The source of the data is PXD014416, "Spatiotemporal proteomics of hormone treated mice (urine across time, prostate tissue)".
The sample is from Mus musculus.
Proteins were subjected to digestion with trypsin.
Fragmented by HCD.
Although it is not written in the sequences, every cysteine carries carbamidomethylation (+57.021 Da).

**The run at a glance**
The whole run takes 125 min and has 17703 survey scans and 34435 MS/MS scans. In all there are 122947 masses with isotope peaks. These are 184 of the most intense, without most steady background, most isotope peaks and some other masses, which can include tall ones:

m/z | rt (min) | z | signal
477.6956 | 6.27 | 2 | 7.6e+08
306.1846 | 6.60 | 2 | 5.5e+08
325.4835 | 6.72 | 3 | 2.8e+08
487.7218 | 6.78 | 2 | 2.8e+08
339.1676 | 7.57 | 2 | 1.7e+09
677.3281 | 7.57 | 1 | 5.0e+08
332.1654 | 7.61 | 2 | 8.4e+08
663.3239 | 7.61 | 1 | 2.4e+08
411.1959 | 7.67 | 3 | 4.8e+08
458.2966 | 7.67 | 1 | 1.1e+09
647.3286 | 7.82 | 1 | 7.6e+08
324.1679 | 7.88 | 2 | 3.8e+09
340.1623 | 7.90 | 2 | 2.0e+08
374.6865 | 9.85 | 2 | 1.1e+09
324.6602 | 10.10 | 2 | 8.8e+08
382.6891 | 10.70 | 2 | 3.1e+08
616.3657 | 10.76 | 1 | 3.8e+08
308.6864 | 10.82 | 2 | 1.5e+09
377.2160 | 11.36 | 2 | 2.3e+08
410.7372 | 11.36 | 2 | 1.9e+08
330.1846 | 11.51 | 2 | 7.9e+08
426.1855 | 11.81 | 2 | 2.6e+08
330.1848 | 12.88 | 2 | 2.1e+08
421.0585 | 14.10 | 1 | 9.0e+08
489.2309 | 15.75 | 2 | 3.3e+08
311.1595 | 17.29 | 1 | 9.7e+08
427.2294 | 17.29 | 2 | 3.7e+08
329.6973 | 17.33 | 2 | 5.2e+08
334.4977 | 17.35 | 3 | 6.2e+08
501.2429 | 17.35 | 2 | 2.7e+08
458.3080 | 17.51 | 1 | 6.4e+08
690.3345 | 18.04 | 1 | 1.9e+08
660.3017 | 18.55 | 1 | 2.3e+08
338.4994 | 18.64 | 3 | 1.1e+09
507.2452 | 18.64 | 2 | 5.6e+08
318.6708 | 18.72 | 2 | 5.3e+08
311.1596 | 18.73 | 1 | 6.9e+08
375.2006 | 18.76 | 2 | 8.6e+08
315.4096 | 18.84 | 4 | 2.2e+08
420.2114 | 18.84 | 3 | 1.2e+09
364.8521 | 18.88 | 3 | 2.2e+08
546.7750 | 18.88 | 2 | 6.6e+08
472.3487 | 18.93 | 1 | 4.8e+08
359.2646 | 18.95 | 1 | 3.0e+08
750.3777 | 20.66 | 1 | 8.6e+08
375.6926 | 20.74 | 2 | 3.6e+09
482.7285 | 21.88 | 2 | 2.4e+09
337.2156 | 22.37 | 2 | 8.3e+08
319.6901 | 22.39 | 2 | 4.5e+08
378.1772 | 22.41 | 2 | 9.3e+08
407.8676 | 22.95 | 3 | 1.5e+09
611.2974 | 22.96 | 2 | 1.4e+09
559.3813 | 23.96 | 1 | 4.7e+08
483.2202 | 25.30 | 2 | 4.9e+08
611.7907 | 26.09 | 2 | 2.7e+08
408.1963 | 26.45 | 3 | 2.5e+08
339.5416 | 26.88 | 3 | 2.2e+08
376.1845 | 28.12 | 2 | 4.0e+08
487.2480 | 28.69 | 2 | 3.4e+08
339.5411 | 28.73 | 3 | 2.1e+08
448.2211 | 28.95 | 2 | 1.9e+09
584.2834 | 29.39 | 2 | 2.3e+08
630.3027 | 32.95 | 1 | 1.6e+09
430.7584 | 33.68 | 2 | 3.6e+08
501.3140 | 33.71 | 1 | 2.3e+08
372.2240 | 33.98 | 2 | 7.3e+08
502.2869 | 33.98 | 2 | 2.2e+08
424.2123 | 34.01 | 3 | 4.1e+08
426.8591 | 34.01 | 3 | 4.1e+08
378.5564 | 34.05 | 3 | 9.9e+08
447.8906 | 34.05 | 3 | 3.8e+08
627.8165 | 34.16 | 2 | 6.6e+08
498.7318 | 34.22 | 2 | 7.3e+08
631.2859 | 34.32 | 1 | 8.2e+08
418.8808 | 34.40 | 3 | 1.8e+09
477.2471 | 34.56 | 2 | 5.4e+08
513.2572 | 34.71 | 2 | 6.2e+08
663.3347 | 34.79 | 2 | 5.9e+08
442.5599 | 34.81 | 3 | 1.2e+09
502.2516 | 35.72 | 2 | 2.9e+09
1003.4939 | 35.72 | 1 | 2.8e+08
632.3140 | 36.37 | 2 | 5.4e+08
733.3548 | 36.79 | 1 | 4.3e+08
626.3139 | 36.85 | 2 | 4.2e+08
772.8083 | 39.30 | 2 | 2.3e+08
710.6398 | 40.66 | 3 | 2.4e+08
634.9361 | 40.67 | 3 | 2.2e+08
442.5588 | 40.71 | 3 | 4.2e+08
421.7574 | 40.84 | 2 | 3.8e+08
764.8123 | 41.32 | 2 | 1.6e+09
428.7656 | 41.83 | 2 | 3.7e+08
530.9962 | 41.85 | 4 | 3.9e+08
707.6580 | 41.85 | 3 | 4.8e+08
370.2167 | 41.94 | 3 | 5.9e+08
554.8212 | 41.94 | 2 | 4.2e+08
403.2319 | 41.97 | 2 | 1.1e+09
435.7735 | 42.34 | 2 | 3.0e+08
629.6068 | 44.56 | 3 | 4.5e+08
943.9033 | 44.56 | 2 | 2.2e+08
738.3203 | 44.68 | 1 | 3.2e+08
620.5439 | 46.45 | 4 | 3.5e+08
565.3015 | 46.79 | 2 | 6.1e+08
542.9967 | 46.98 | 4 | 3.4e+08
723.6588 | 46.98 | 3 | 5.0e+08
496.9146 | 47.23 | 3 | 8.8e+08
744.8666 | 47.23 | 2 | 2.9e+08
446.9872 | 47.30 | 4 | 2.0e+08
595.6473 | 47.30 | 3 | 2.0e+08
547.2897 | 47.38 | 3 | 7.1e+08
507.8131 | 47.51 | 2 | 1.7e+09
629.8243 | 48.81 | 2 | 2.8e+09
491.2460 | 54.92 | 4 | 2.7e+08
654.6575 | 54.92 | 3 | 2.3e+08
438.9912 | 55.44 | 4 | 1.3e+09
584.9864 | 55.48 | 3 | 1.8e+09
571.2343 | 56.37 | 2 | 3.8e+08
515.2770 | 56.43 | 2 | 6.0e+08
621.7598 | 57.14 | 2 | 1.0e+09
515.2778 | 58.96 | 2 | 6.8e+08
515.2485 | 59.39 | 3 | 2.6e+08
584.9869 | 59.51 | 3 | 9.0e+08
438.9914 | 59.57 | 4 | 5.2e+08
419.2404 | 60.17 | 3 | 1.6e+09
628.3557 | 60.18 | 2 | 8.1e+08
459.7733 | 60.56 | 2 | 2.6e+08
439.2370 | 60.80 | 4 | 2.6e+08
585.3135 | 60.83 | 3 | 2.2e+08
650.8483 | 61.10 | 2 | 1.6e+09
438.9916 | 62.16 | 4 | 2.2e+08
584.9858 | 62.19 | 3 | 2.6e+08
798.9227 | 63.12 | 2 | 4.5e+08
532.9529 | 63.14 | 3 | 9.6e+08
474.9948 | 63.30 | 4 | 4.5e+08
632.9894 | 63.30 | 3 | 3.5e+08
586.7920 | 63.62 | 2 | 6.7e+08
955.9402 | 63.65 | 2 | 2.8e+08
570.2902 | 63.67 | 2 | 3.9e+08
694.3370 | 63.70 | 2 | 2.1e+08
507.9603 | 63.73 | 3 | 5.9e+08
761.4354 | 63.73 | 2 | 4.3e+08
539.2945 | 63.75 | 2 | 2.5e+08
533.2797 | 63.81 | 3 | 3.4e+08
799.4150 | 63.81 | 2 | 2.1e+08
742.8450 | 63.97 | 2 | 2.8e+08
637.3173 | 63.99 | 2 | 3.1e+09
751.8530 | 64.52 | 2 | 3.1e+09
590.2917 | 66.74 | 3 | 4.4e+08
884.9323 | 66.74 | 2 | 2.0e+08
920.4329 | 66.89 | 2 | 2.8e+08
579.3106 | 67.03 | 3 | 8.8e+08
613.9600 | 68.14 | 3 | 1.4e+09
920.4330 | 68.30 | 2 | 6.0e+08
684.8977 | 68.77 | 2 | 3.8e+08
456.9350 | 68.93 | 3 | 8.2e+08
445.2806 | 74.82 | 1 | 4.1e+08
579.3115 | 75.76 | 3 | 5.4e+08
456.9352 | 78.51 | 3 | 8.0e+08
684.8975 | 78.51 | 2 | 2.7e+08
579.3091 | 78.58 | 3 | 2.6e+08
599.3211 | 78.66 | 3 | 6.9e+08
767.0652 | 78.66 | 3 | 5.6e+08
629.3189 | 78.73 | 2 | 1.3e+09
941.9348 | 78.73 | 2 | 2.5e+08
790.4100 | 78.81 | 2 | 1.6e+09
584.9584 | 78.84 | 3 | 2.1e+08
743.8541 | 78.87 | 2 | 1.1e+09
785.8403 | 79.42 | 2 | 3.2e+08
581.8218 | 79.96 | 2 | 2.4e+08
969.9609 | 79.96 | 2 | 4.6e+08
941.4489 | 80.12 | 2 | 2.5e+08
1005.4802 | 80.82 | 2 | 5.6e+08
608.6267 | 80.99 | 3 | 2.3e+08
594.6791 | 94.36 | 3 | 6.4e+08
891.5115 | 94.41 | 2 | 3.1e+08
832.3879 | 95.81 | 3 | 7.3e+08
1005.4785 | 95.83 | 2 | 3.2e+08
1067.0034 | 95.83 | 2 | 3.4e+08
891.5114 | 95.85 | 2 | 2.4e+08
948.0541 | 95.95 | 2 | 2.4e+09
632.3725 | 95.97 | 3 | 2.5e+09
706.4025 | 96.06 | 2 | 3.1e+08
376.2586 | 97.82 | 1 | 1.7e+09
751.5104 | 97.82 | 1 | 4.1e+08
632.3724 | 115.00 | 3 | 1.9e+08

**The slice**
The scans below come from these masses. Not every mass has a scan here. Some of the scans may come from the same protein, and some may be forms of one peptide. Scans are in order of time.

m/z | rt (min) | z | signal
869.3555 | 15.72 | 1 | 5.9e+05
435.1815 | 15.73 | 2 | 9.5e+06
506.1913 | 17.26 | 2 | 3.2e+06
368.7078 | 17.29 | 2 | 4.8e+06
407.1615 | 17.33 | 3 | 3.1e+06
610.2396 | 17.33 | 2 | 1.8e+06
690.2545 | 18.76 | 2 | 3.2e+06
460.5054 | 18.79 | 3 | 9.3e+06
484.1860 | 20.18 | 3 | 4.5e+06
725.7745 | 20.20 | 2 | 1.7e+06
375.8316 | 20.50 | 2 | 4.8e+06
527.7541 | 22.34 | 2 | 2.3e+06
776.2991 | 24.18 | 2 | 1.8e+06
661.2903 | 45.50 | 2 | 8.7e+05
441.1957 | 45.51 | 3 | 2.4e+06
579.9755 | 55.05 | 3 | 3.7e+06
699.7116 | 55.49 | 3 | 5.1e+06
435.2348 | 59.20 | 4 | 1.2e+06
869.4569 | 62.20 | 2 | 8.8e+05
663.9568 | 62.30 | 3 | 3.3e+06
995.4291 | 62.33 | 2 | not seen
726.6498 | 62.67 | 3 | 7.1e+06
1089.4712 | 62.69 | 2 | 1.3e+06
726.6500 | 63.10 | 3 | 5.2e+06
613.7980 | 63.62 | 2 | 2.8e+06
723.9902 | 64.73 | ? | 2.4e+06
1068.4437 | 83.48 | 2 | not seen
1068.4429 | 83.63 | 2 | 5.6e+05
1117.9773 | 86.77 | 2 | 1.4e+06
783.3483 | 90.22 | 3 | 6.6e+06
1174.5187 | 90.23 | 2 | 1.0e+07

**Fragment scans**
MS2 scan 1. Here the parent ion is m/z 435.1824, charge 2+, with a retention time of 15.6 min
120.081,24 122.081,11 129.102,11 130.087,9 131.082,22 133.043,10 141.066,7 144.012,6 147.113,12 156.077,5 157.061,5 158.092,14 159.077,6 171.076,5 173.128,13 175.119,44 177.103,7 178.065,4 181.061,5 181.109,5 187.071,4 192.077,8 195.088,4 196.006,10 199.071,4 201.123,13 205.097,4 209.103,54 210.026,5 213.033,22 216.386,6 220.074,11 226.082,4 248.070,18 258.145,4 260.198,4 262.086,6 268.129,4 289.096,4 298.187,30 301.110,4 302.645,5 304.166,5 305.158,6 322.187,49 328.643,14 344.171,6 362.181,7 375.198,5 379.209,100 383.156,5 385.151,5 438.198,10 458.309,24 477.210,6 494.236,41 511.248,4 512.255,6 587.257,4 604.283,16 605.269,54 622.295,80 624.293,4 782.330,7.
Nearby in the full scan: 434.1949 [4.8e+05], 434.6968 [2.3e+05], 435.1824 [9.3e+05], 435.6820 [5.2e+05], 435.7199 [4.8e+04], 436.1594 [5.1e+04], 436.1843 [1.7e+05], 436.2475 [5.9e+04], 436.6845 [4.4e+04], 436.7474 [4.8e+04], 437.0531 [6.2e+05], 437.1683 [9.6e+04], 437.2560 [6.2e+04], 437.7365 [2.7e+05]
Candidates:
1. SCQDGFR [secure]
Source protein: Uromodulin (Umod, Q91X17)
Ion assignments: [(120.081, "imm(F)"), (133.043, "imm(C(cam))"), (158.092, "y1-NH3"), (175.119, "y1"), (177.103, "int. GF-CO"), (205.097, "int. GF"), (220.074, "a2"), (248.070, "b2"), (289.096, "int. CQ"), (302.645, "y5-H2O²⁺"), (305.158, "y2-NH3"), (322.187, "y2"), (362.181, "y3-NH3"), (379.209, "y3"), (383.156, "y6-NH3²⁺"), (477.210, "y4-NH3"), (494.236, "y4"), (604.283, "y5-H2O"), (605.269, "y5-NH3"), (622.295, "y5"), (782.330, "y6")]

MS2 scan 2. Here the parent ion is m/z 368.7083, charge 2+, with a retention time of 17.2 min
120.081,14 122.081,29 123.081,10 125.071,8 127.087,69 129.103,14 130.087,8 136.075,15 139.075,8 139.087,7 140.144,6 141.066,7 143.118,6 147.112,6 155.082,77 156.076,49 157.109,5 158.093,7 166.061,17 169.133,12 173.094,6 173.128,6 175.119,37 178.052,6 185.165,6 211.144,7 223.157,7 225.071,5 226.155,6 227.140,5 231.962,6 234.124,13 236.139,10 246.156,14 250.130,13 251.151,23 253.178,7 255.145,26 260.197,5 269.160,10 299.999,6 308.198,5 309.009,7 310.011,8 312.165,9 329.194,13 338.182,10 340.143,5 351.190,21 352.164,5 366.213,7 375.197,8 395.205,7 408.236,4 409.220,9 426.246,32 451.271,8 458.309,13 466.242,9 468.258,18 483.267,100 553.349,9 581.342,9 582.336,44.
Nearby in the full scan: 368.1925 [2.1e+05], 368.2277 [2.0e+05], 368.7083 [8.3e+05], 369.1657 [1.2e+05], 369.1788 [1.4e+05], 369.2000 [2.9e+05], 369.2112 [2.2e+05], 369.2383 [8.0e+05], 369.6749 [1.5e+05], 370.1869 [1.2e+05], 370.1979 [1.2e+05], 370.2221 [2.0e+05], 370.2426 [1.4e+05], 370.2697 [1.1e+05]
Candidates:
1. GPVGPPGR [secure]
Source protein: Collagen alpha-1(I) chain (Col1a1, P11087) (or a close relative)
Ion assignments: [(127.087, "a2"), (155.082, "b2"), (157.109, "y1-H2O"), (158.093, "y1-NH3"), (175.119, "y1"), (226.155, "a3"), (236.139, "b3-H2O"), (312.165, "y3-NH3"), (329.194, "y3"), (408.236, "y4-H2O"), (409.220, "y4-NH3"), (426.246, "y4"), (466.242, "y5-NH3"), (483.267, "y5"), (582.336, "y6")]

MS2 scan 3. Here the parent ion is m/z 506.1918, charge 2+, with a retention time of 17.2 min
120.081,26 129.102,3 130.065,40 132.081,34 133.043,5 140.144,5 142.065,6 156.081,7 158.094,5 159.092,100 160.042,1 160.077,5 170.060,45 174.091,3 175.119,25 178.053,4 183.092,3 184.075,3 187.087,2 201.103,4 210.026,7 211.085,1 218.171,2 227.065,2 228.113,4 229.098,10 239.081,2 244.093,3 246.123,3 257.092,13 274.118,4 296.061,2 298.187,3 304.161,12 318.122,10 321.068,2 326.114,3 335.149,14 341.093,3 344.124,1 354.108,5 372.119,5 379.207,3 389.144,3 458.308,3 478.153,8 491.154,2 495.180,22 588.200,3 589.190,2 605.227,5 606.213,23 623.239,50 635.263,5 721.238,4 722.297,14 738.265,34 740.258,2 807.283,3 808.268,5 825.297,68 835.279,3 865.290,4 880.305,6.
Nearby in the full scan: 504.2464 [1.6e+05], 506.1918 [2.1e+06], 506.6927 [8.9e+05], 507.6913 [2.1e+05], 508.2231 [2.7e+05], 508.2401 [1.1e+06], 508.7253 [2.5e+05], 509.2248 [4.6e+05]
Candidates:
1. WSDQCCR [secure]
Source protein: Uromodulin (Umod, Q91X17)
Ion assignments: [(133.043, "imm(C(cam))"), (158.094, "y1-NH3"), (159.092, "imm(W)"), (175.119, "y1"), (244.093, "int. DQ"), (246.123, "a2"), (274.118, "b2"), (318.122, "y2-NH3"), (321.068, "int. CC"), (335.149, "y2"), (389.144, "b3"), (478.153, "y3-NH3"), (491.154, "int. SDQC"), (495.180, "y3"), (605.227, "y4-H2O"), (606.213, "y4-NH3"), (623.239, "y4"), (721.238, "y5-NH3"), (738.265, "y5"), (807.283, "y6-H2O"), (808.268, "y6-NH3"), (825.297, "y6")]

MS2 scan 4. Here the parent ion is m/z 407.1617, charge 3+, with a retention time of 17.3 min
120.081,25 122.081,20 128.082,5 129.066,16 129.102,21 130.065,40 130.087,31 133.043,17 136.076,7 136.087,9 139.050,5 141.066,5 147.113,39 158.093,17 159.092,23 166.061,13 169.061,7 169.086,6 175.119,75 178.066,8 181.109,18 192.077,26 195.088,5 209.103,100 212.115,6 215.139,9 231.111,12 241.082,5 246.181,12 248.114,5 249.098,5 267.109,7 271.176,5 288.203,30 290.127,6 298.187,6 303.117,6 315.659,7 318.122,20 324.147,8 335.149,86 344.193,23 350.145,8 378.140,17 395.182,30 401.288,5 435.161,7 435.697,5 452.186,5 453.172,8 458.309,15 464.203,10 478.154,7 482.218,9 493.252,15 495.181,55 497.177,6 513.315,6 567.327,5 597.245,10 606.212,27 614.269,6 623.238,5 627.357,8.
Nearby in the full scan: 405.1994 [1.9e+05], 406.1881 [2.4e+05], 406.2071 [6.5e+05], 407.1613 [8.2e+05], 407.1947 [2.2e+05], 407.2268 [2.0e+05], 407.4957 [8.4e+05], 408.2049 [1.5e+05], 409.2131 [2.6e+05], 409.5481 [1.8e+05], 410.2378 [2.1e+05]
Against scan 3, this peptide measures about 208.09 Da heavier. Recurring here: scan 3's y1, y2, y3 and y4. Moved by the same mass: scan 3's b2 to 482.218 (b4 here), b3 to 597.245 (b5 here).
Candidates:
1. AHWSDQCCR [secure]
Source protein: Uromodulin (Umod, Q91X17)
Ion assignments: [(133.043, "imm(C(cam))"), (158.093, "y1-NH3"), (159.092, "imm(W)"), (175.119, "y1"), (181.109, "a2"), (209.103, "b2"), (318.122, "y2-NH3"), (324.147, "int. HW"), (335.149, "y2"), (395.182, "b3"), (464.203, "b4-H2O"), (478.154, "y3-NH3"), (482.218, "b4"), (495.181, "y3"), (597.245, "b5"), (606.212, "y4-NH3"), (623.238, "y4")]

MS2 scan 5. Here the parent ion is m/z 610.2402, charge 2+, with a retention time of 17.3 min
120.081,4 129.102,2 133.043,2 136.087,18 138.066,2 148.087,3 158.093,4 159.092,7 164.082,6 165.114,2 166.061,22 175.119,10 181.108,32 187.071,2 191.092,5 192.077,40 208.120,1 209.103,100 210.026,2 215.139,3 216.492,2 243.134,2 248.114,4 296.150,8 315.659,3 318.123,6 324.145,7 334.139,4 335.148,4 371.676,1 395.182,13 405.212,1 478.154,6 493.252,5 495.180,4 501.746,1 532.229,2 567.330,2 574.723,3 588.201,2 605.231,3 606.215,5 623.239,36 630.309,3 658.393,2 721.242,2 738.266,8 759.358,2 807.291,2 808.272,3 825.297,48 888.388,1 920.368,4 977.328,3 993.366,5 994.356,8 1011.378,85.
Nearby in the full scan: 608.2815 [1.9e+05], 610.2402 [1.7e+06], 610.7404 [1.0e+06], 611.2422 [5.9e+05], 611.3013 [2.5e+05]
The same neutral mass as scan 4, at another charge and at about the same time. Recurring here: scan 4's b2, b3, y1, y2, y3 and y4.
Candidates:
1. AHWSDQCCR [secure]
Source protein: Uromodulin (Umod, Q91X17)
Ion assignments: [(133.043, "imm(C(cam))"), (158.093, "y1-NH3"), (159.092, "imm(W)"), (175.119, "y1"), (181.108, "a2"), (191.092, "b2-H2O"), (209.103, "b2"), (296.150, "int. HW-CO"), (318.123, "y2-NH3"), (324.145, "int. HW"), (335.148, "y2"), (395.182, "b3"), (478.154, "y3-NH3"), (495.180, "y3"), (574.723, "y8²⁺"), (605.231, "y4-H2O"), (606.215, "y4-NH3"), (623.239, "y4"), (721.242, "y5-NH3"), (738.266, "y5"), (807.291, "y6-H2O"), (808.272, "y6-NH3"), (825.297, "y6"), (993.366, "y7-H2O"), (994.356, "y7-NH3"), (1011.378, "y7")]

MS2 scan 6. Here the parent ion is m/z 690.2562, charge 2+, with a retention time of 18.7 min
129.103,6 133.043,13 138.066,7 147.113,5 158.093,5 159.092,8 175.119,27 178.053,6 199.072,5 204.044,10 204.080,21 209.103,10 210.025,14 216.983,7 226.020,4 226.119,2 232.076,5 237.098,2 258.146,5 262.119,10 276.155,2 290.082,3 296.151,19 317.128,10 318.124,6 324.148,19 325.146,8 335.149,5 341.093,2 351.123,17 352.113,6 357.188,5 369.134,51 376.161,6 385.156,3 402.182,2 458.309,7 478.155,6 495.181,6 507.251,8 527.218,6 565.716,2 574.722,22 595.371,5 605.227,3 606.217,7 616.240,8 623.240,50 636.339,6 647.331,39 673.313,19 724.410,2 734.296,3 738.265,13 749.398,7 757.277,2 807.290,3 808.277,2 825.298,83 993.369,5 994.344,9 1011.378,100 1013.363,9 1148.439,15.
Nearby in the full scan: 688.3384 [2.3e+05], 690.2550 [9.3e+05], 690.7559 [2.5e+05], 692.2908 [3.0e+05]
Relative to scan 5, this peptide measures about 160.03 Da heavier. Recurring here: that scan's y1, y2, y3, y4, y5, y6, y7 and y8²⁺. Shifted by that mass: that scan's b2 to 369.134 (b3 here).
Candidates:
1. CAHWSDQCCR [secure]
Source protein: Uromodulin (Umod, Q91X17)
Ion assignments: [(133.043, "a1"), (158.093, "y1-NH3"), (159.092, "imm(W)"), (175.119, "y1"), (204.080, "a2"), (209.103, "int. AH"), (232.076, "b2"), (296.151, "int. HW-CO"), (318.124, "y2-NH3"), (324.148, "int. HW"), (335.149, "y2"), (351.123, "b3-H2O"), (369.134, "b3"), (478.155, "y3-NH3"), (495.181, "y3"), (565.716, "y8-H2O²⁺"), (574.722, "y8²⁺"), (605.227, "y4-H2O"), (606.217, "y4-NH3"), (623.240, "y4"), (738.265, "y5"), (757.277, "b6"), (807.290, "y6-H2O"), (808.277, "y6-NH3"), (825.298, "y6"), (993.369, "y7-H2O"), (994.344, "y7-NH3"), (1011.378, "y7"), (1148.439, "y8")]

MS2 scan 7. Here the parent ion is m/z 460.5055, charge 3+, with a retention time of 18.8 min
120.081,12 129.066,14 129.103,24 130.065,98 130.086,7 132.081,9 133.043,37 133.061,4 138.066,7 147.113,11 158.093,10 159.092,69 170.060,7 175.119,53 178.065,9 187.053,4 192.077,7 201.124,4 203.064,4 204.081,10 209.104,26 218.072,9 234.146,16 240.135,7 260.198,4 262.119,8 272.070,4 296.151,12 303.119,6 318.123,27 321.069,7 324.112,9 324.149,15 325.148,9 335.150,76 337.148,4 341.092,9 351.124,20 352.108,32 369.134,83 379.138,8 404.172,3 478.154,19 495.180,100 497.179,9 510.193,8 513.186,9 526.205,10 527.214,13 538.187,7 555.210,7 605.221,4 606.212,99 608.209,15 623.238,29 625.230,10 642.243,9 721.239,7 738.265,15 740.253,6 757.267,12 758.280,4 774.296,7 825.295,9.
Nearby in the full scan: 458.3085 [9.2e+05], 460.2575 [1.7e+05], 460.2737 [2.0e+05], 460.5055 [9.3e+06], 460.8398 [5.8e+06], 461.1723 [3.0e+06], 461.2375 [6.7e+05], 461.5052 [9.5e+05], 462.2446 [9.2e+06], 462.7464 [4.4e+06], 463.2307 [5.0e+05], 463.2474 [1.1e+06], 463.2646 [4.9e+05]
Same neutral mass as scan 6, in a different charge state and at about the same time. Shared peaks include scan 6's b3, b6, y1, y2, y3, y4, y5 and y6.
Candidates:
1. CAHWSDQCCR [secure]
Source protein: Uromodulin (Umod, Q91X17)
Ion assignments: [(133.043, "a1"), (158.093, "y1-NH3"), (159.092, "imm(W)"), (175.119, "y1"), (204.081, "a2"), (209.104, "int. AH"), (318.123, "y2-NH3"), (321.069, "int. CC"), (335.150, "y2"), (351.124, "b3-H2O"), (369.134, "b3"), (379.138, "b6²⁺"), (478.154, "y3-NH3"), (495.180, "y3"), (526.205, "int. HWSD"), (527.214, "a4"), (555.210, "b4"), (606.212, "y4-NH3"), (623.238, "y4"), (642.243, "b5"), (721.239, "y5-NH3"), (738.265, "y5"), (757.267, "b6"), (825.295, "y6")]

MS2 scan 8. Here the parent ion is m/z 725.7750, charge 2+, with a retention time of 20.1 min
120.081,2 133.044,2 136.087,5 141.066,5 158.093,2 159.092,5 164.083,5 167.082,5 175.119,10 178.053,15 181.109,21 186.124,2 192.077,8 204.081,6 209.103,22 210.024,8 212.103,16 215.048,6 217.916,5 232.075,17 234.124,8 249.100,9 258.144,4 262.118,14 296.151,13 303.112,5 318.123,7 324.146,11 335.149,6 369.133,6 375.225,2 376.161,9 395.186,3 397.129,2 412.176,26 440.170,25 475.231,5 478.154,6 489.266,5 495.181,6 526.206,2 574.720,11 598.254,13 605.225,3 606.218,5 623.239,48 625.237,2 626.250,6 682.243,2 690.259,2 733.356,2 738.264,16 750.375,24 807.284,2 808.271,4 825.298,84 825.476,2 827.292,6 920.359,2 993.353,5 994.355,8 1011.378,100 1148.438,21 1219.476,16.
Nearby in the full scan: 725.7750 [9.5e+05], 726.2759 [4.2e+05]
Relative to scan 6, the neutral mass is about 71.04 Da heavier. Recurring here: that scan's y2, y3, y4, y5, y6, y7, y8 and y8²⁺. Shifted by that mass: scan 6's b2 to 303.112 (b3 here), b3 to 440.170 (b4 here).
Candidates:
1. ACAHWSDQCCR [secure]
Source protein: Uromodulin (Umod, Q91X17)
Ion assignments: [(133.044, "imm(C(cam))"), (158.093, "y1-NH3"), (159.092, "imm(W)"), (175.119, "y1"), (181.109, "int. AH-CO"), (204.081, "a2"), (209.103, "int. AH"), (232.075, "b2"), (296.151, "int. HW-CO"), (303.112, "b3"), (318.123, "y2-NH3"), (324.146, "int. HW"), (335.149, "y2"), (369.133, "int. CAH"), (395.186, "int. AHW"), (412.176, "a4"), (440.170, "b4"), (478.154, "y3-NH3"), (495.181, "y3"), (526.206, "int. HWSD"), (574.720, "y8²⁺"), (598.254, "a5"), (605.225, "y4-H2O"), (606.218, "y4-NH3"), (623.239, "y4"), (626.250, "b5"), (690.259, "y10²⁺"), (738.264, "y5"), (807.284, "y6-H2O"), (808.271, "y6-NH3"), (825.298, "y6"), (994.355, "y7-NH3"), (1011.378, "y7"), (1148.438, "y8"), (1219.476, "y9")]

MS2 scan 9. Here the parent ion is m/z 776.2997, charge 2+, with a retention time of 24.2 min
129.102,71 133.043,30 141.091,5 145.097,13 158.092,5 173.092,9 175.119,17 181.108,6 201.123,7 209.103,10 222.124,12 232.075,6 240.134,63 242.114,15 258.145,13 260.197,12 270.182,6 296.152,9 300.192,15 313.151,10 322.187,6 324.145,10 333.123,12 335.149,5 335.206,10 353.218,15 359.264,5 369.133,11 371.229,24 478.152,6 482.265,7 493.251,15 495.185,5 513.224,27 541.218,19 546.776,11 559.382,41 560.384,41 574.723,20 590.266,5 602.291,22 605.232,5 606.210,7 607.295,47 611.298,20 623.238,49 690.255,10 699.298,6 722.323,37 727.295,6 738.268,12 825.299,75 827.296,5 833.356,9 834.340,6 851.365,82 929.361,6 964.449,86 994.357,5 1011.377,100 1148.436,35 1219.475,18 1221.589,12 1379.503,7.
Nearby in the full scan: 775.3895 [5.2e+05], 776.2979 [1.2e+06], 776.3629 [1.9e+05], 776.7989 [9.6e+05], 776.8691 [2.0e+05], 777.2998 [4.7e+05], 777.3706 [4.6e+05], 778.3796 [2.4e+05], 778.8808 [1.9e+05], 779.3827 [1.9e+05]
Relative to scan 8, the neutral mass is about 101.05 Da heavier. The peaks in common include scan 8's y4, y5, y6, y7, y8, y8²⁺, y9 and y10²⁺. Moved by the same mass: scan 8's b2 to 333.123 (b3 here), b4 to 541.218 (b5 here), b5 to 727.295 (b6 here).
Candidates:
1. TACAHWSDQCCR [secure]
Source protein: Uromodulin (Umod, Q91X17)
Ion assignments: [(133.043, "imm(C(cam))"), (145.097, "a2"), (158.092, "y1-NH3"), (173.092, "b2"), (175.119, "y1"), (333.123, "b3"), (335.149, "y2"), (369.133, "int. CAH"), (478.152, "y3-NH3"), (495.185, "y3"), (513.224, "a5"), (541.218, "b5"), (574.723, "y8²⁺"), (605.232, "y4-H2O"), (606.210, "y4-NH3"), (623.238, "y4"), (690.255, "y10²⁺"), (699.298, "a6"), (727.295, "b6"), (738.268, "y5"), (825.299, "y6"), (929.361, "b8"), (994.357, "y7-NH3"), (1011.377, "y7"), (1148.436, "y8"), (1219.475, "y9"), (1379.503, "y10")]

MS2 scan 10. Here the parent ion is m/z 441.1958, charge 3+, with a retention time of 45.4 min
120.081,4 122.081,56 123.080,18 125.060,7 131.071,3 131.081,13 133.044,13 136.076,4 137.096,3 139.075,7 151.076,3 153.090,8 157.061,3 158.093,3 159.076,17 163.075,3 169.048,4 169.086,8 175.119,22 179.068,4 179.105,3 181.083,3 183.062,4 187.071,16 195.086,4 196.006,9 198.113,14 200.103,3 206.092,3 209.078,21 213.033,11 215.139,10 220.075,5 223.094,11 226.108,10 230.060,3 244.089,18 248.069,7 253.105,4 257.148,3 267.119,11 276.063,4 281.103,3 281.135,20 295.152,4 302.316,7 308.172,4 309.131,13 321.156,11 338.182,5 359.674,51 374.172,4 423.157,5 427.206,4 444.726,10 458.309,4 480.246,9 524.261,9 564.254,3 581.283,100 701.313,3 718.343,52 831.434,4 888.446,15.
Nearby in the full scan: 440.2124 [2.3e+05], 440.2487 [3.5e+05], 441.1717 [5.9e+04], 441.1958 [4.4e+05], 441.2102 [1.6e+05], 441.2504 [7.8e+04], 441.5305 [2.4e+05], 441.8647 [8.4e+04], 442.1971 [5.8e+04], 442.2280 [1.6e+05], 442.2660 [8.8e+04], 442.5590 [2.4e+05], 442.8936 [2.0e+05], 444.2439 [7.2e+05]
Candidates:
1. SCDAGLHGWYR [secure]
Source protein: Uromodulin (Umod, Q91X17)
Ion assignments: [(133.044, "imm(C(cam))"), (136.076, "imm(Y)"), (158.093, "y1-NH3"), (159.076, "int. DA-CO"), (175.119, "y1"), (187.071, "int. DA"), (195.086, "int. HG"), (220.075, "a2"), (230.060, "b2-H2O"), (248.069, "b2"), (276.063, "int. CD"), (308.172, "int. GLH"), (321.156, "y2-NH3"), (338.182, "y2"), (359.674, "y5²⁺"), (444.726, "y7²⁺"), (480.246, "y8²⁺"), (524.261, "y3"), (564.254, "y4-NH3"), (581.283, "y4"), (701.313, "y5-NH3"), (718.343, "y5"), (888.446, "y7")]

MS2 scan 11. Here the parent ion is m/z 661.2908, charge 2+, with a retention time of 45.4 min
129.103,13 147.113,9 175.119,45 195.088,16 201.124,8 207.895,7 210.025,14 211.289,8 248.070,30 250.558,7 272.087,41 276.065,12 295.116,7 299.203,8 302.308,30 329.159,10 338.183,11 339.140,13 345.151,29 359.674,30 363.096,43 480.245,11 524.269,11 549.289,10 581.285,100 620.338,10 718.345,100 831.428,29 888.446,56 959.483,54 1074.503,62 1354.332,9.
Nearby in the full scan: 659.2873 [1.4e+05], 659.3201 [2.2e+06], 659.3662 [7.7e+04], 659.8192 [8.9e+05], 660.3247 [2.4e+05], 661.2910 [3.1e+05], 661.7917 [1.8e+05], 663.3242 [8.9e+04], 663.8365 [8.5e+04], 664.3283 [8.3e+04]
Same neutral mass as scan 10, in a different charge state and at about the same time. Shared peaks include scan 10's y1, y2, y3, y4, y5, y5²⁺, y7 and y8²⁺.
Candidates:
1. SCDAGLHGWYR [secure]
Source protein: Uromodulin (Umod, Q91X17)
Ion assignments: [(175.119, "y1"), (195.088, "int. HG"), (248.070, "b2"), (276.065, "int. CD"), (338.183, "y2"), (359.674, "y5²⁺"), (363.096, "b3"), (480.245, "y8²⁺"), (524.269, "y3"), (581.285, "y4"), (718.345, "y5"), (831.428, "y6"), (888.446, "y7"), (959.483, "y8"), (1074.503, "y9")]

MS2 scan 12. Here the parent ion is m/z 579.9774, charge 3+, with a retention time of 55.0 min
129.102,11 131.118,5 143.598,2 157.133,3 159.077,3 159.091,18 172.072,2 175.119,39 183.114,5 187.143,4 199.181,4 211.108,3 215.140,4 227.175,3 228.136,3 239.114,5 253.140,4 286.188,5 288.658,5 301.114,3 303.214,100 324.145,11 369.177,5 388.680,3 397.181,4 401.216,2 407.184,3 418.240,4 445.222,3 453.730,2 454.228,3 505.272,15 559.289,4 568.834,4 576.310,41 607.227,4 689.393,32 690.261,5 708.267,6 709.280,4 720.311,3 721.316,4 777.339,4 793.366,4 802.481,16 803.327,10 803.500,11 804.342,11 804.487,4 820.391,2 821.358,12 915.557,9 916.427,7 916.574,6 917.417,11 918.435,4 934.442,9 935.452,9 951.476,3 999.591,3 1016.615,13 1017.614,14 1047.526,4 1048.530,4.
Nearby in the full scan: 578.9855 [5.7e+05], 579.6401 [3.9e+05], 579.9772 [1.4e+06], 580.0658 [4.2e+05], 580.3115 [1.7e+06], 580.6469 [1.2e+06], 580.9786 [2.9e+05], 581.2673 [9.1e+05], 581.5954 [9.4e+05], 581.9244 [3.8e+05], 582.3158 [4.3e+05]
Candidates: no reliable match

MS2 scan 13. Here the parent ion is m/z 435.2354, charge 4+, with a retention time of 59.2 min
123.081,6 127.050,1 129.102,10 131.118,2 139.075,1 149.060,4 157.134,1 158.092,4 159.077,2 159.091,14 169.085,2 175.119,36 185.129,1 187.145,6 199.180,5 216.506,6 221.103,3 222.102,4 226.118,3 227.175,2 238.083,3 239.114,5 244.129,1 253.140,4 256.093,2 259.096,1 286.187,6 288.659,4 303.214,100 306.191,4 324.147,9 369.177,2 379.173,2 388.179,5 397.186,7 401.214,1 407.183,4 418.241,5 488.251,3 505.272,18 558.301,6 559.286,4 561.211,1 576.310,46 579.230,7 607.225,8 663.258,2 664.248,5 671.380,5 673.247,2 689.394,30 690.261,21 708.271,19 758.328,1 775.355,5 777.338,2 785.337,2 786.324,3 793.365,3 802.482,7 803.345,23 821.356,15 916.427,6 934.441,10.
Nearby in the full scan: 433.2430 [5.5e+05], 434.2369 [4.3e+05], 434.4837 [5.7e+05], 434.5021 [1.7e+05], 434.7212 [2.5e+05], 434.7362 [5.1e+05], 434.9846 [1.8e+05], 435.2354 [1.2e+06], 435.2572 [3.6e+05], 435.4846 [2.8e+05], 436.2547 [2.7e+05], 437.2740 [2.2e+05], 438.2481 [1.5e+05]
Candidates: unknown

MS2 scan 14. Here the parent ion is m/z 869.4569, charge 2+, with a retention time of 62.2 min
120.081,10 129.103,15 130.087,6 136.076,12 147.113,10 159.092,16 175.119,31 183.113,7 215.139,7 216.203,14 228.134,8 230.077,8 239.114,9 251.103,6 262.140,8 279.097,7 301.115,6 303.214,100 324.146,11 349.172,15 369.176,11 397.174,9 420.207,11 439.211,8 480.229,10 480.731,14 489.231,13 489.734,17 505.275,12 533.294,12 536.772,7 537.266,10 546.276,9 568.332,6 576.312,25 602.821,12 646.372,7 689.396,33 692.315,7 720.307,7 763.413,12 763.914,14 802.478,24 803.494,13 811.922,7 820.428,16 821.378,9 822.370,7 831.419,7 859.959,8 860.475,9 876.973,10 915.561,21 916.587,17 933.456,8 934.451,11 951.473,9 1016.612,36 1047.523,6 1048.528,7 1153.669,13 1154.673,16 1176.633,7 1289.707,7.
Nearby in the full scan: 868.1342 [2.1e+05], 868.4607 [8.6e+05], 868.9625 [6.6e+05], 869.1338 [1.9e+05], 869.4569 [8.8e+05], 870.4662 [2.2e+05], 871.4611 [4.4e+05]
Candidates:
1. SAAFAKILDPAYQVDK picked at isotope +1 [favoured]
Source protein: Myosin-binding protein C, slow-type (Mybpc1, A0A571BEN1), if the peptide is right
Ion assignments: [(120.081, "imm(F)"), (129.103, "y1-H2O"), (130.087, "y1-NH3"), (136.076, "imm(Y)"), (147.113, "y1"), (262.140, "y2"), (576.312, "b6"), (689.396, "b7"), (802.478, "b8"), (820.428, "y7"), (859.959, "precursor-H2O²⁺"), (1048.528, "y9"), (1289.707, "y11")]

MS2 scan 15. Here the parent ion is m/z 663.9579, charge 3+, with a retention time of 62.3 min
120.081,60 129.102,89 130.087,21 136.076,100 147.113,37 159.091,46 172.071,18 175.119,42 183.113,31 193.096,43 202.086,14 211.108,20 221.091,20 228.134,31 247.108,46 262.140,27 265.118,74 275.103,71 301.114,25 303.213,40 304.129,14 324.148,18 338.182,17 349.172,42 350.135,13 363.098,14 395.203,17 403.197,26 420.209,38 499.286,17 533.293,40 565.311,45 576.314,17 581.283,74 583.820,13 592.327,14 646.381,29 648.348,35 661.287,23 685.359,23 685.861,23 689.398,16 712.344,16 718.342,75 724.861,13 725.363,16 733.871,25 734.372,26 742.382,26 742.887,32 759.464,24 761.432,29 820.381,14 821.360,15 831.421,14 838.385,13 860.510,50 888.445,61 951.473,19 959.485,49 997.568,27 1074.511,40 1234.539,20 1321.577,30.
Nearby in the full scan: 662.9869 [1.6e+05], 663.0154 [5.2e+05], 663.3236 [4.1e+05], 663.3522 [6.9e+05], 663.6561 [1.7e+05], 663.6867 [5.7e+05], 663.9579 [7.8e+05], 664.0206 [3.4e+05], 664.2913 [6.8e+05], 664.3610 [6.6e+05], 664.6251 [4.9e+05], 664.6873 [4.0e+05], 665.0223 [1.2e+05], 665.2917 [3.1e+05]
Relative to scan 11, this peptide measures about 668.28 Da heavier. The peaks in common include that scan's y1, y2, y4, y5, y6, y7, y8 and y9.
Candidates:
1. EYGVGYSCDAGLHGWYR [secure]
Source protein: Uromodulin (Umod, Q91X17)
Ion assignments: [(136.076, "imm(Y)"), (159.091, "imm(W)"), (175.119, "y1"), (265.118, "a2"), (275.103, "b2-H2O"), (338.182, "y2"), (350.135, "b3"), (363.098, "int. SCD"), (581.283, "y4"), (661.287, "y11²⁺"), (718.342, "y5"), (831.421, "y6"), (888.445, "y7"), (959.485, "y8"), (1074.511, "y9"), (1234.539, "y10"), (1321.577, "y11")]

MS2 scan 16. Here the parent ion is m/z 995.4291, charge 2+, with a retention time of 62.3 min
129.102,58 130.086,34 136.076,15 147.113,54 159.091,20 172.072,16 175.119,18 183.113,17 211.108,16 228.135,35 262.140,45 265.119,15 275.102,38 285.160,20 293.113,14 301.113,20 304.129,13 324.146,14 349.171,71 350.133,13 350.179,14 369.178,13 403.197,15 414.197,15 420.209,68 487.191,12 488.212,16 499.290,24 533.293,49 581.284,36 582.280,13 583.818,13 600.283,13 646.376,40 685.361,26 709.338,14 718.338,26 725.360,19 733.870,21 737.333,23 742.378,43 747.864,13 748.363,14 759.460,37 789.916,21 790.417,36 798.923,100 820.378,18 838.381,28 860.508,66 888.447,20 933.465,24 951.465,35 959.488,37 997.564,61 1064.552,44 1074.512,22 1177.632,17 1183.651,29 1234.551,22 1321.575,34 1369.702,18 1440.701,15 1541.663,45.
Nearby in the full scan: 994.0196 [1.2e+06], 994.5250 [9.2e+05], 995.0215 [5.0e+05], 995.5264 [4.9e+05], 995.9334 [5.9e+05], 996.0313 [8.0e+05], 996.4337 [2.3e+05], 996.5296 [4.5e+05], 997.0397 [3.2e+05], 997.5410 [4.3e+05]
Same neutral mass as scan 15, at another charge and at about the same time. The peaks in common include scan 15's y1, y4, y5, y7, y8, y9, y10 and y11.
Candidates:
1. EYGVGYSCDAGLHGWYR [secure]
Source protein: Uromodulin (Umod, Q91X17)
Ion assignments: [(136.076, "imm(Y)"), (159.091, "imm(W)"), (175.119, "y1"), (265.119, "a2"), (275.102, "b2-H2O"), (293.113, "b2"), (350.133, "b3"), (488.212, "b5-H2O"), (581.284, "y4"), (718.338, "y5"), (888.447, "y7"), (959.488, "y8"), (1074.512, "y9"), (1234.551, "y10"), (1321.575, "y11"), (1541.663, "y13")]

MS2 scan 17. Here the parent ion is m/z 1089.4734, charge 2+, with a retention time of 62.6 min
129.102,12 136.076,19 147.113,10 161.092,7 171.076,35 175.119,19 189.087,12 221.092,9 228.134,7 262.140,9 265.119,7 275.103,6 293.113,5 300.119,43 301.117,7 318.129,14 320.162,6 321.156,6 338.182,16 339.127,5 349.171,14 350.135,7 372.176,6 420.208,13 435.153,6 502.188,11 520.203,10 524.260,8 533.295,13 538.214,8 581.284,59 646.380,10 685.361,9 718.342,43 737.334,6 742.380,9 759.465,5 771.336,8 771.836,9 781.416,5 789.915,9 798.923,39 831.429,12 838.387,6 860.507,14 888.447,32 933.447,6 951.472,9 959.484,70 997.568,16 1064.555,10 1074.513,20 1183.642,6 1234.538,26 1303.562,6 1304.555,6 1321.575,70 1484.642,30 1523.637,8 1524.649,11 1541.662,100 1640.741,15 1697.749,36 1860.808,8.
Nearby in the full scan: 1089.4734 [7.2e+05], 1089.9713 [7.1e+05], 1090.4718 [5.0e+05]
Relative to scan 15, the neutral mass is about 188.08 Da heavier. The peaks in common include that scan's y4, y5, y6, y7, y8, y9, y10 and y11. Shifted by that mass: that scan's b3 to 538.214 (b5 here).
Candidates:
1. STEYGVGYSCDAGLHGWYR [secure]
Source protein: Uromodulin (Umod, Q91X17)
Ion assignments: [(136.076, "imm(Y)"), (161.092, "a2"), (171.076, "b2-H2O"), (175.119, "y1"), (189.087, "b2"), (221.092, "int. YG"), (265.119, "int. EY-CO"), (275.103, "int. EY-H2O"), (293.113, "int. EY"), (300.119, "b3-H2O"), (318.129, "b3"), (320.162, "int. YGV"), (321.156, "y2-NH3"), (338.182, "y2"), (350.135, "int. EYG"), (520.203, "b5-H2O"), (524.260, "y3"), (538.214, "b5"), (581.284, "y4"), (718.342, "y5"), (771.336, "y13²⁺"), (771.836, "y13²⁺ M+1"), (831.429, "y6"), (888.447, "y7"), (959.484, "y8"), (1074.513, "y9"), (1234.538, "y10"), (1303.562, "y11-H2O"), (1304.555, "y11-NH3"), (1321.575, "y11"), (1484.642, "y12"), (1523.637, "y13-H2O"), (1524.649, "y13-H2O M+1"), (1541.662, "y13"), (1640.741, "y14"), (1697.749, "y15"), (1860.808, "y16")]

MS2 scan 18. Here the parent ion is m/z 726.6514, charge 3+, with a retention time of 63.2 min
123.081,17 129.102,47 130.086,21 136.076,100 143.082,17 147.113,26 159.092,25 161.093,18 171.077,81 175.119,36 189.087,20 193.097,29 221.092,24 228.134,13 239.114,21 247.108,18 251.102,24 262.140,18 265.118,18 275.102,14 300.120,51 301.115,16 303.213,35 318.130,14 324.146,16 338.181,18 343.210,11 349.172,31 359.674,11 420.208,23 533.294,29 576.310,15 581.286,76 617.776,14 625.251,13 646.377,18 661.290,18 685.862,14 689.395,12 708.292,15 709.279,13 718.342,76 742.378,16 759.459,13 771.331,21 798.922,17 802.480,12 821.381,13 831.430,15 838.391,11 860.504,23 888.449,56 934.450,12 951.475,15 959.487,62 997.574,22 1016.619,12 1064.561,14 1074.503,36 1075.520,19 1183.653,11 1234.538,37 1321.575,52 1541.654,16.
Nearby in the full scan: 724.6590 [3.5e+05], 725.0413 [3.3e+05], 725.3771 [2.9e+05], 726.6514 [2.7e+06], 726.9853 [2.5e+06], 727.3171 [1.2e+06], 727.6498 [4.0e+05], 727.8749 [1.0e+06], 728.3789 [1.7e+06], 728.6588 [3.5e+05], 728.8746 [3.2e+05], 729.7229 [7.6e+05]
The same neutral mass as scan 17, in a different charge state. Recurring here: scan 17's y6, y7, y8, y9, y10, y11, y13 and y13²⁺.
Candidates:
1. STEYGVGYSCDAGLHGWYR [secure]
Source protein: Uromodulin (Umod, Q91X17)
Ion assignments: [(136.076, "imm(Y)"), (159.092, "imm(W)"), (161.093, "a2"), (171.077, "b2-H2O"), (175.119, "y1"), (189.087, "b2"), (193.097, "int. YG-CO"), (221.092, "int. YG"), (251.102, "int. YS"), (300.120, "b3-H2O"), (318.130, "b3"), (338.181, "y2"), (359.674, "y5²⁺"), (581.286, "y4"), (617.776, "y10²⁺"), (661.290, "y11²⁺"), (718.342, "y5"), (771.331, "y13²⁺"), (831.430, "y6"), (888.449, "y7"), (959.487, "y8"), (1074.503, "y9"), (1234.538, "y10"), (1321.575, "y11"), (1541.654, "y13")]

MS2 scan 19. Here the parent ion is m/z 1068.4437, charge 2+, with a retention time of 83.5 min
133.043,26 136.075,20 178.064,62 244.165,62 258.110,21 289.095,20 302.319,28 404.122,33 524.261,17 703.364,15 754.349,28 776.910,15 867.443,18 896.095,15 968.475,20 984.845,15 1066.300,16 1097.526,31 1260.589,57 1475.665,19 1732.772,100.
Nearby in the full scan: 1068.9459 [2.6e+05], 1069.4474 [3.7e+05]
Candidates:
1. CQDPCNTYETLTEYWR [secure]
Source protein: Uromodulin (Umod, Q91X17)
Ion assignments: [(133.043, "a1"), (136.075, "imm(Y)"), (289.095, "b2"), (404.122, "b3"), (524.261, "y3"), (754.349, "y5"), (867.443, "y6"), (968.475, "y7"), (1097.526, "y8"), (1260.589, "y9"), (1475.665, "y11"), (1732.772, "y13")]

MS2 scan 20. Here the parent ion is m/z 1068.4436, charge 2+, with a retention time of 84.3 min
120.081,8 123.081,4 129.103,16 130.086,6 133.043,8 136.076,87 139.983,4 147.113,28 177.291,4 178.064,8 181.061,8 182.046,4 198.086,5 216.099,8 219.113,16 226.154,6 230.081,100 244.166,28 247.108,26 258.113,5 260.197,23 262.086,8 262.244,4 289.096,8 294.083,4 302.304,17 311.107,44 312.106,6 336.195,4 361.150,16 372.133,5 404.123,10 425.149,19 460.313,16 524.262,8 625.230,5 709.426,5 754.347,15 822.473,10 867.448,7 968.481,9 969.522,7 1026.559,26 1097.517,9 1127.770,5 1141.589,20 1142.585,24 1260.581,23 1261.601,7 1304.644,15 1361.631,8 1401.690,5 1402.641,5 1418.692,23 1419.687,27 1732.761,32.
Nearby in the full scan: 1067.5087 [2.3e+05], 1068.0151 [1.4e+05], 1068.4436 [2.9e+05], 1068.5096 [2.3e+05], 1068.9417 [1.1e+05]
Same precursor as scan 19. Recurring here: that scan's b3, y3, y5, y6, y7, y8, y9 and y13.
Candidates:
1. CQDPCNTYETLTEYWR [secure]
Source protein: Uromodulin (Umod, Q91X17)
Ion assignments: [(133.043, "a1"), (136.076, "imm(Y)"), (289.096, "b2"), (372.133, "int. PCN"), (404.123, "b3"), (524.262, "y3"), (754.347, "y5"), (867.448, "y6"), (968.481, "y7"), (1097.517, "y8"), (1260.581, "y9"), (1361.631, "y10"), (1732.761, "y13")]

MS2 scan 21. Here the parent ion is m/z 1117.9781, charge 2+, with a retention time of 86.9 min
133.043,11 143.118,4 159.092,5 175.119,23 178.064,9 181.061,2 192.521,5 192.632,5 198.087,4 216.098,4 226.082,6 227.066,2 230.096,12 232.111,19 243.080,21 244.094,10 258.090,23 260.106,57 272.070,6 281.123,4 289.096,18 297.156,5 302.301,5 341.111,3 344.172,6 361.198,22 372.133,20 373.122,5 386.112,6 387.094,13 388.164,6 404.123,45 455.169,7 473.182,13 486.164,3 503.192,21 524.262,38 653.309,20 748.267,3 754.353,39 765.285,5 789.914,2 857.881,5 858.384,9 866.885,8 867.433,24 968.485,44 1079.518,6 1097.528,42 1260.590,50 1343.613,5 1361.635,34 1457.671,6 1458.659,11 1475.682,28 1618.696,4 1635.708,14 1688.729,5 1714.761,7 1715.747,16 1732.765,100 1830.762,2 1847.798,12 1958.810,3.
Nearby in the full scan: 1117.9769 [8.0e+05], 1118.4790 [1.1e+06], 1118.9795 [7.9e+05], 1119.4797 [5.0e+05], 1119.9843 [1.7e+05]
Relative to scan 19, the neutral mass is about 99.07 Da heavier. Shared peaks include scan 19's y3, y5, y6, y7, y8, y9, y11 and y13. Moved by the same mass: that scan's b2 to 388.164 (b3 here), b3 to 503.192 (b4 here).
Candidates:
1. VCQDPCNTYETLTEYWR [secure]
Source protein: Uromodulin (Umod, Q91X17)
Ion assignments: [(133.043, "imm(C(cam))"), (159.092, "imm(W)"), (175.119, "y1"), (198.087, "int. NT-H2O"), (216.098, "int. NT"), (230.096, "int. PC-CO"), (232.111, "a2"), (244.094, "int. QD"), (258.090, "int. PC"), (260.106, "b2"), (289.096, "int. CQ"), (344.172, "y2-NH3"), (361.198, "y2"), (372.133, "int. PCN"), (388.164, "b3"), (404.123, "int. CQD"), (473.182, "int. PCNT"), (486.164, "b4-NH3"), (503.192, "b4"), (524.262, "y3"), (653.309, "y4"), (754.353, "y5"), (765.285, "int. PCNTYE"), (857.881, "y13-H2O²⁺"), (858.384, "y13-H2O²⁺ M+1"), (866.885, "y13²⁺"), (867.433, "y6"), (968.485, "y7"), (1079.518, "y8-H2O"), (1097.528, "y8"), (1260.590, "y9"), (1361.635, "y10"), (1457.671, "y11-H2O"), (1458.659, "y11-NH3"), (1475.682, "y11"), (1618.696, "y12-NH3"), (1635.708, "y12"), (1714.761, "y13-H2O"), (1715.747, "y13-NH3"), (1732.765, "y13"), (1830.762, "y14-NH3"), (1847.798, "y14"), (1958.810, "y15-NH3")]

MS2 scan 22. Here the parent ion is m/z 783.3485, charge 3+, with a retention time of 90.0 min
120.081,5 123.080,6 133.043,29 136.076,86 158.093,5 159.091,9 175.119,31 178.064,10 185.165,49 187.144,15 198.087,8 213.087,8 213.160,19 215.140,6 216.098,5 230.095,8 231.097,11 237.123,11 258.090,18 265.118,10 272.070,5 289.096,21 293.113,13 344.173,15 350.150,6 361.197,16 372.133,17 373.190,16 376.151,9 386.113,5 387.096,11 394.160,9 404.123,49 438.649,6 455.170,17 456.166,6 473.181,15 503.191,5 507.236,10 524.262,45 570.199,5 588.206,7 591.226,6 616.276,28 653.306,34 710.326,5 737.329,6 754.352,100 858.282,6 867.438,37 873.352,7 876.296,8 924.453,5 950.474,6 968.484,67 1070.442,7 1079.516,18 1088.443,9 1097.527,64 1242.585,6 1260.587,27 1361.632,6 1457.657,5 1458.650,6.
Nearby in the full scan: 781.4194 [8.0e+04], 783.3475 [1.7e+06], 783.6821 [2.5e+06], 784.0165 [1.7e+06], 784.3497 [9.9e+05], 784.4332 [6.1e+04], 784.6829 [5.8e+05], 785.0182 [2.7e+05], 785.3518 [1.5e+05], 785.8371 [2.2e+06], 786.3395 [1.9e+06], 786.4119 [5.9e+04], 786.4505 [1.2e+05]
Compared with scan 21, this peptide measures about 113.08 Da heavier. Recurring here: that scan's y3, y4, y5, y6, y7, y8, y9 and y10. Moved by the same mass: that scan's b2 to 373.190 (b3 here), b4 to 616.276 (b5 here).
Candidates:
1. LVCQDPCNTYETLTEYWR [secure]
Source protein: Uromodulin (Umod, Q91X17)
Ion assignments: [(133.043, "imm(C(cam))"), (136.076, "imm(Y)"), (158.093, "y1-NH3"), (159.091, "imm(W)"), (175.119, "y1"), (185.165, "a2"), (187.144, "int. TL-CO"), (198.087, "int. NT-H2O"), (213.087, "int. DP"), (213.160, "b2"), (215.140, "int. TL"), (216.098, "int. NT"), (230.095, "int. PC-CO"), (231.097, "int. ET"), (237.123, "int. TY-CO"), (258.090, "int. PC"), (265.118, "int. TY"), (289.096, "int. CQ"), (293.113, "int. YE"), (344.173, "y2-NH3"), (350.150, "int. YW"), (361.197, "y2"), (372.133, "int. PCN"), (373.190, "b3"), (376.151, "int. TYE-H2O"), (394.160, "int. TYE"), (404.123, "int. CQD"), (473.181, "int. PCNT"), (503.191, "int. VCQD"), (507.236, "y3-NH3"), (524.262, "y3"), (616.276, "b5"), (653.306, "y4"), (737.329, "y5-NH3"), (754.352, "y5"), (867.438, "y6"), (873.352, "b7"), (950.474, "y7-H2O"), (968.484, "y7"), (1070.442, "b9-H2O"), (1079.516, "y8-H2O"), (1088.443, "b9"), (1097.527, "y8"), (1242.585, "y9-H2O"), (1260.587, "y9"), (1361.632, "y10"), (1457.657, "y11-H2O"), (1458.650, "y11-NH3")]

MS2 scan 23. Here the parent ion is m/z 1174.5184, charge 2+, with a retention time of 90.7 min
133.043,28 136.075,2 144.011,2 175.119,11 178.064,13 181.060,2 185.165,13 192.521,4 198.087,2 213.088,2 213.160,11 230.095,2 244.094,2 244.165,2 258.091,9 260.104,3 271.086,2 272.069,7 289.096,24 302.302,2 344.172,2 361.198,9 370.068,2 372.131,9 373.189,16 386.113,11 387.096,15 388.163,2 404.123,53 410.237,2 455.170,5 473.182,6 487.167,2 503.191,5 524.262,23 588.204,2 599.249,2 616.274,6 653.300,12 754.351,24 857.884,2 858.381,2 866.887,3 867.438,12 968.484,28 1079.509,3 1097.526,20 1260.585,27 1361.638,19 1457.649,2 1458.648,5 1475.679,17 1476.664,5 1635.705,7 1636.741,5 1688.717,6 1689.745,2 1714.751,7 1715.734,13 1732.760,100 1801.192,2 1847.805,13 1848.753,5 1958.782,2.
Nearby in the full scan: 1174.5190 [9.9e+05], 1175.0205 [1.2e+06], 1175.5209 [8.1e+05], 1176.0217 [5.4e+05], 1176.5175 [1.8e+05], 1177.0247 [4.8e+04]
The same neutral mass as scan 22, in a different charge state. The peaks in common include scan 22's y3, y4, y5, y6, y7, y8, y9 and y10.
Candidates:
1. LVCQDPCNTYETLTEYWR [secure]
Source protein: Uromodulin (Umod, Q91X17)
Ion assignments: [(133.043, "imm(C(cam))"), (136.075, "imm(Y)"), (175.119, "y1"), (185.165, "a2"), (213.088, "int. DP"), (213.160, "b2"), (230.095, "int. PC-CO"), (244.094, "int. QD"), (258.091, "int. PC"), (260.104, "int. VC"), (289.096, "int. CQ"), (344.172, "y2-NH3"), (361.198, "y2"), (372.131, "int. PCN"), (373.189, "b3"), (388.163, "int. VCQ"), (404.123, "int. CQD"), (473.182, "int. PCNT"), (503.191, "int. VCQD"), (524.262, "y3"), (599.249, "b5-NH3"), (616.274, "b5"), (653.300, "y4"), (754.351, "y5"), (857.884, "y13-H2O²⁺"), (858.381, "y13-H2O²⁺ M+1"), (866.887, "y13²⁺"), (867.438, "y6"), (968.484, "y7"), (1079.509, "y8-H2O"), (1097.526, "y8"), (1260.585, "y9"), (1361.638, "y10"), (1458.648, "y11-NH3"), (1475.679, "y11"), (1635.705, "y12"), (1714.751, "y13-H2O"), (1715.734, "y13-NH3"), (1732.760, "y13"), (1847.805, "y14")]

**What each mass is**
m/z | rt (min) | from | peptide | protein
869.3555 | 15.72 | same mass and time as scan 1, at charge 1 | SCQDGFR | Umod
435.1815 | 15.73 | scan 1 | SCQDGFR | Umod
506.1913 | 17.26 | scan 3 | WSDQCCR | Umod
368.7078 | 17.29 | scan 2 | GPVGPPGR | Col1a1 (or a close relative)
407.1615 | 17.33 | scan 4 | AHWSDQCCR | Umod
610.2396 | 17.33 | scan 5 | AHWSDQCCR | Umod
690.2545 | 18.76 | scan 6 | CAHWSDQCCR | Umod
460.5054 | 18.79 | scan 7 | CAHWSDQCCR | Umod
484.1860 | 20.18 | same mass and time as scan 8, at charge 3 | ACAHWSDQCCR | Umod
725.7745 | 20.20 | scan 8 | ACAHWSDQCCR | Umod
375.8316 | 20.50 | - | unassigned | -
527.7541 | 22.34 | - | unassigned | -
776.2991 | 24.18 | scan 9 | TACAHWSDQCCR | Umod
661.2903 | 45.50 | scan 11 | SCDAGLHGWYR | Umod
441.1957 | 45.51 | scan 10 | SCDAGLHGWYR | Umod
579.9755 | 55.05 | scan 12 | unassigned | -
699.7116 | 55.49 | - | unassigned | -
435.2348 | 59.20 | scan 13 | unassigned | -
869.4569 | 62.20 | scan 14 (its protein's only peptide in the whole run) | SAAFAKILDPAYQVDK picked at isotope +1 (uncertain) | Mybpc1, if the peptide is right (rests on one peptide)
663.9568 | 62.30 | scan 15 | EYGVGYSCDAGLHGWYR | Umod
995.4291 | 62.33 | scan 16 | EYGVGYSCDAGLHGWYR | Umod
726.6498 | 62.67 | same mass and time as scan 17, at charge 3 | STEYGVGYSCDAGLHGWYR | Umod
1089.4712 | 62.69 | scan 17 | STEYGVGYSCDAGLHGWYR | Umod
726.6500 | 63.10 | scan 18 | STEYGVGYSCDAGLHGWYR | Umod
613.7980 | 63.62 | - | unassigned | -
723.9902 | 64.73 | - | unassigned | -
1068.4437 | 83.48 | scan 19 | CQDPCNTYETLTEYWR | Umod
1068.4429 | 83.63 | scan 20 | CQDPCNTYETLTEYWR | Umod
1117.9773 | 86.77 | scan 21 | VCQDPCNTYETLTEYWR | Umod
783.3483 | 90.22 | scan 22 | LVCQDPCNTYETLTEYWR | Umod
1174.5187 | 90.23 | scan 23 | LVCQDPCNTYETLTEYWR | Umod

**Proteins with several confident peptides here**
- Scans 1, 3, 4, 5, 6, 7, 8, 9, 10, 11, 15, 16, 17, 18, 19, 20, 21, 22 and 23: 12 peptides of Uromodulin (Umod, Q91X17). These scans cover residues 92-98, 169-205 and 247-258 of its 642 residues.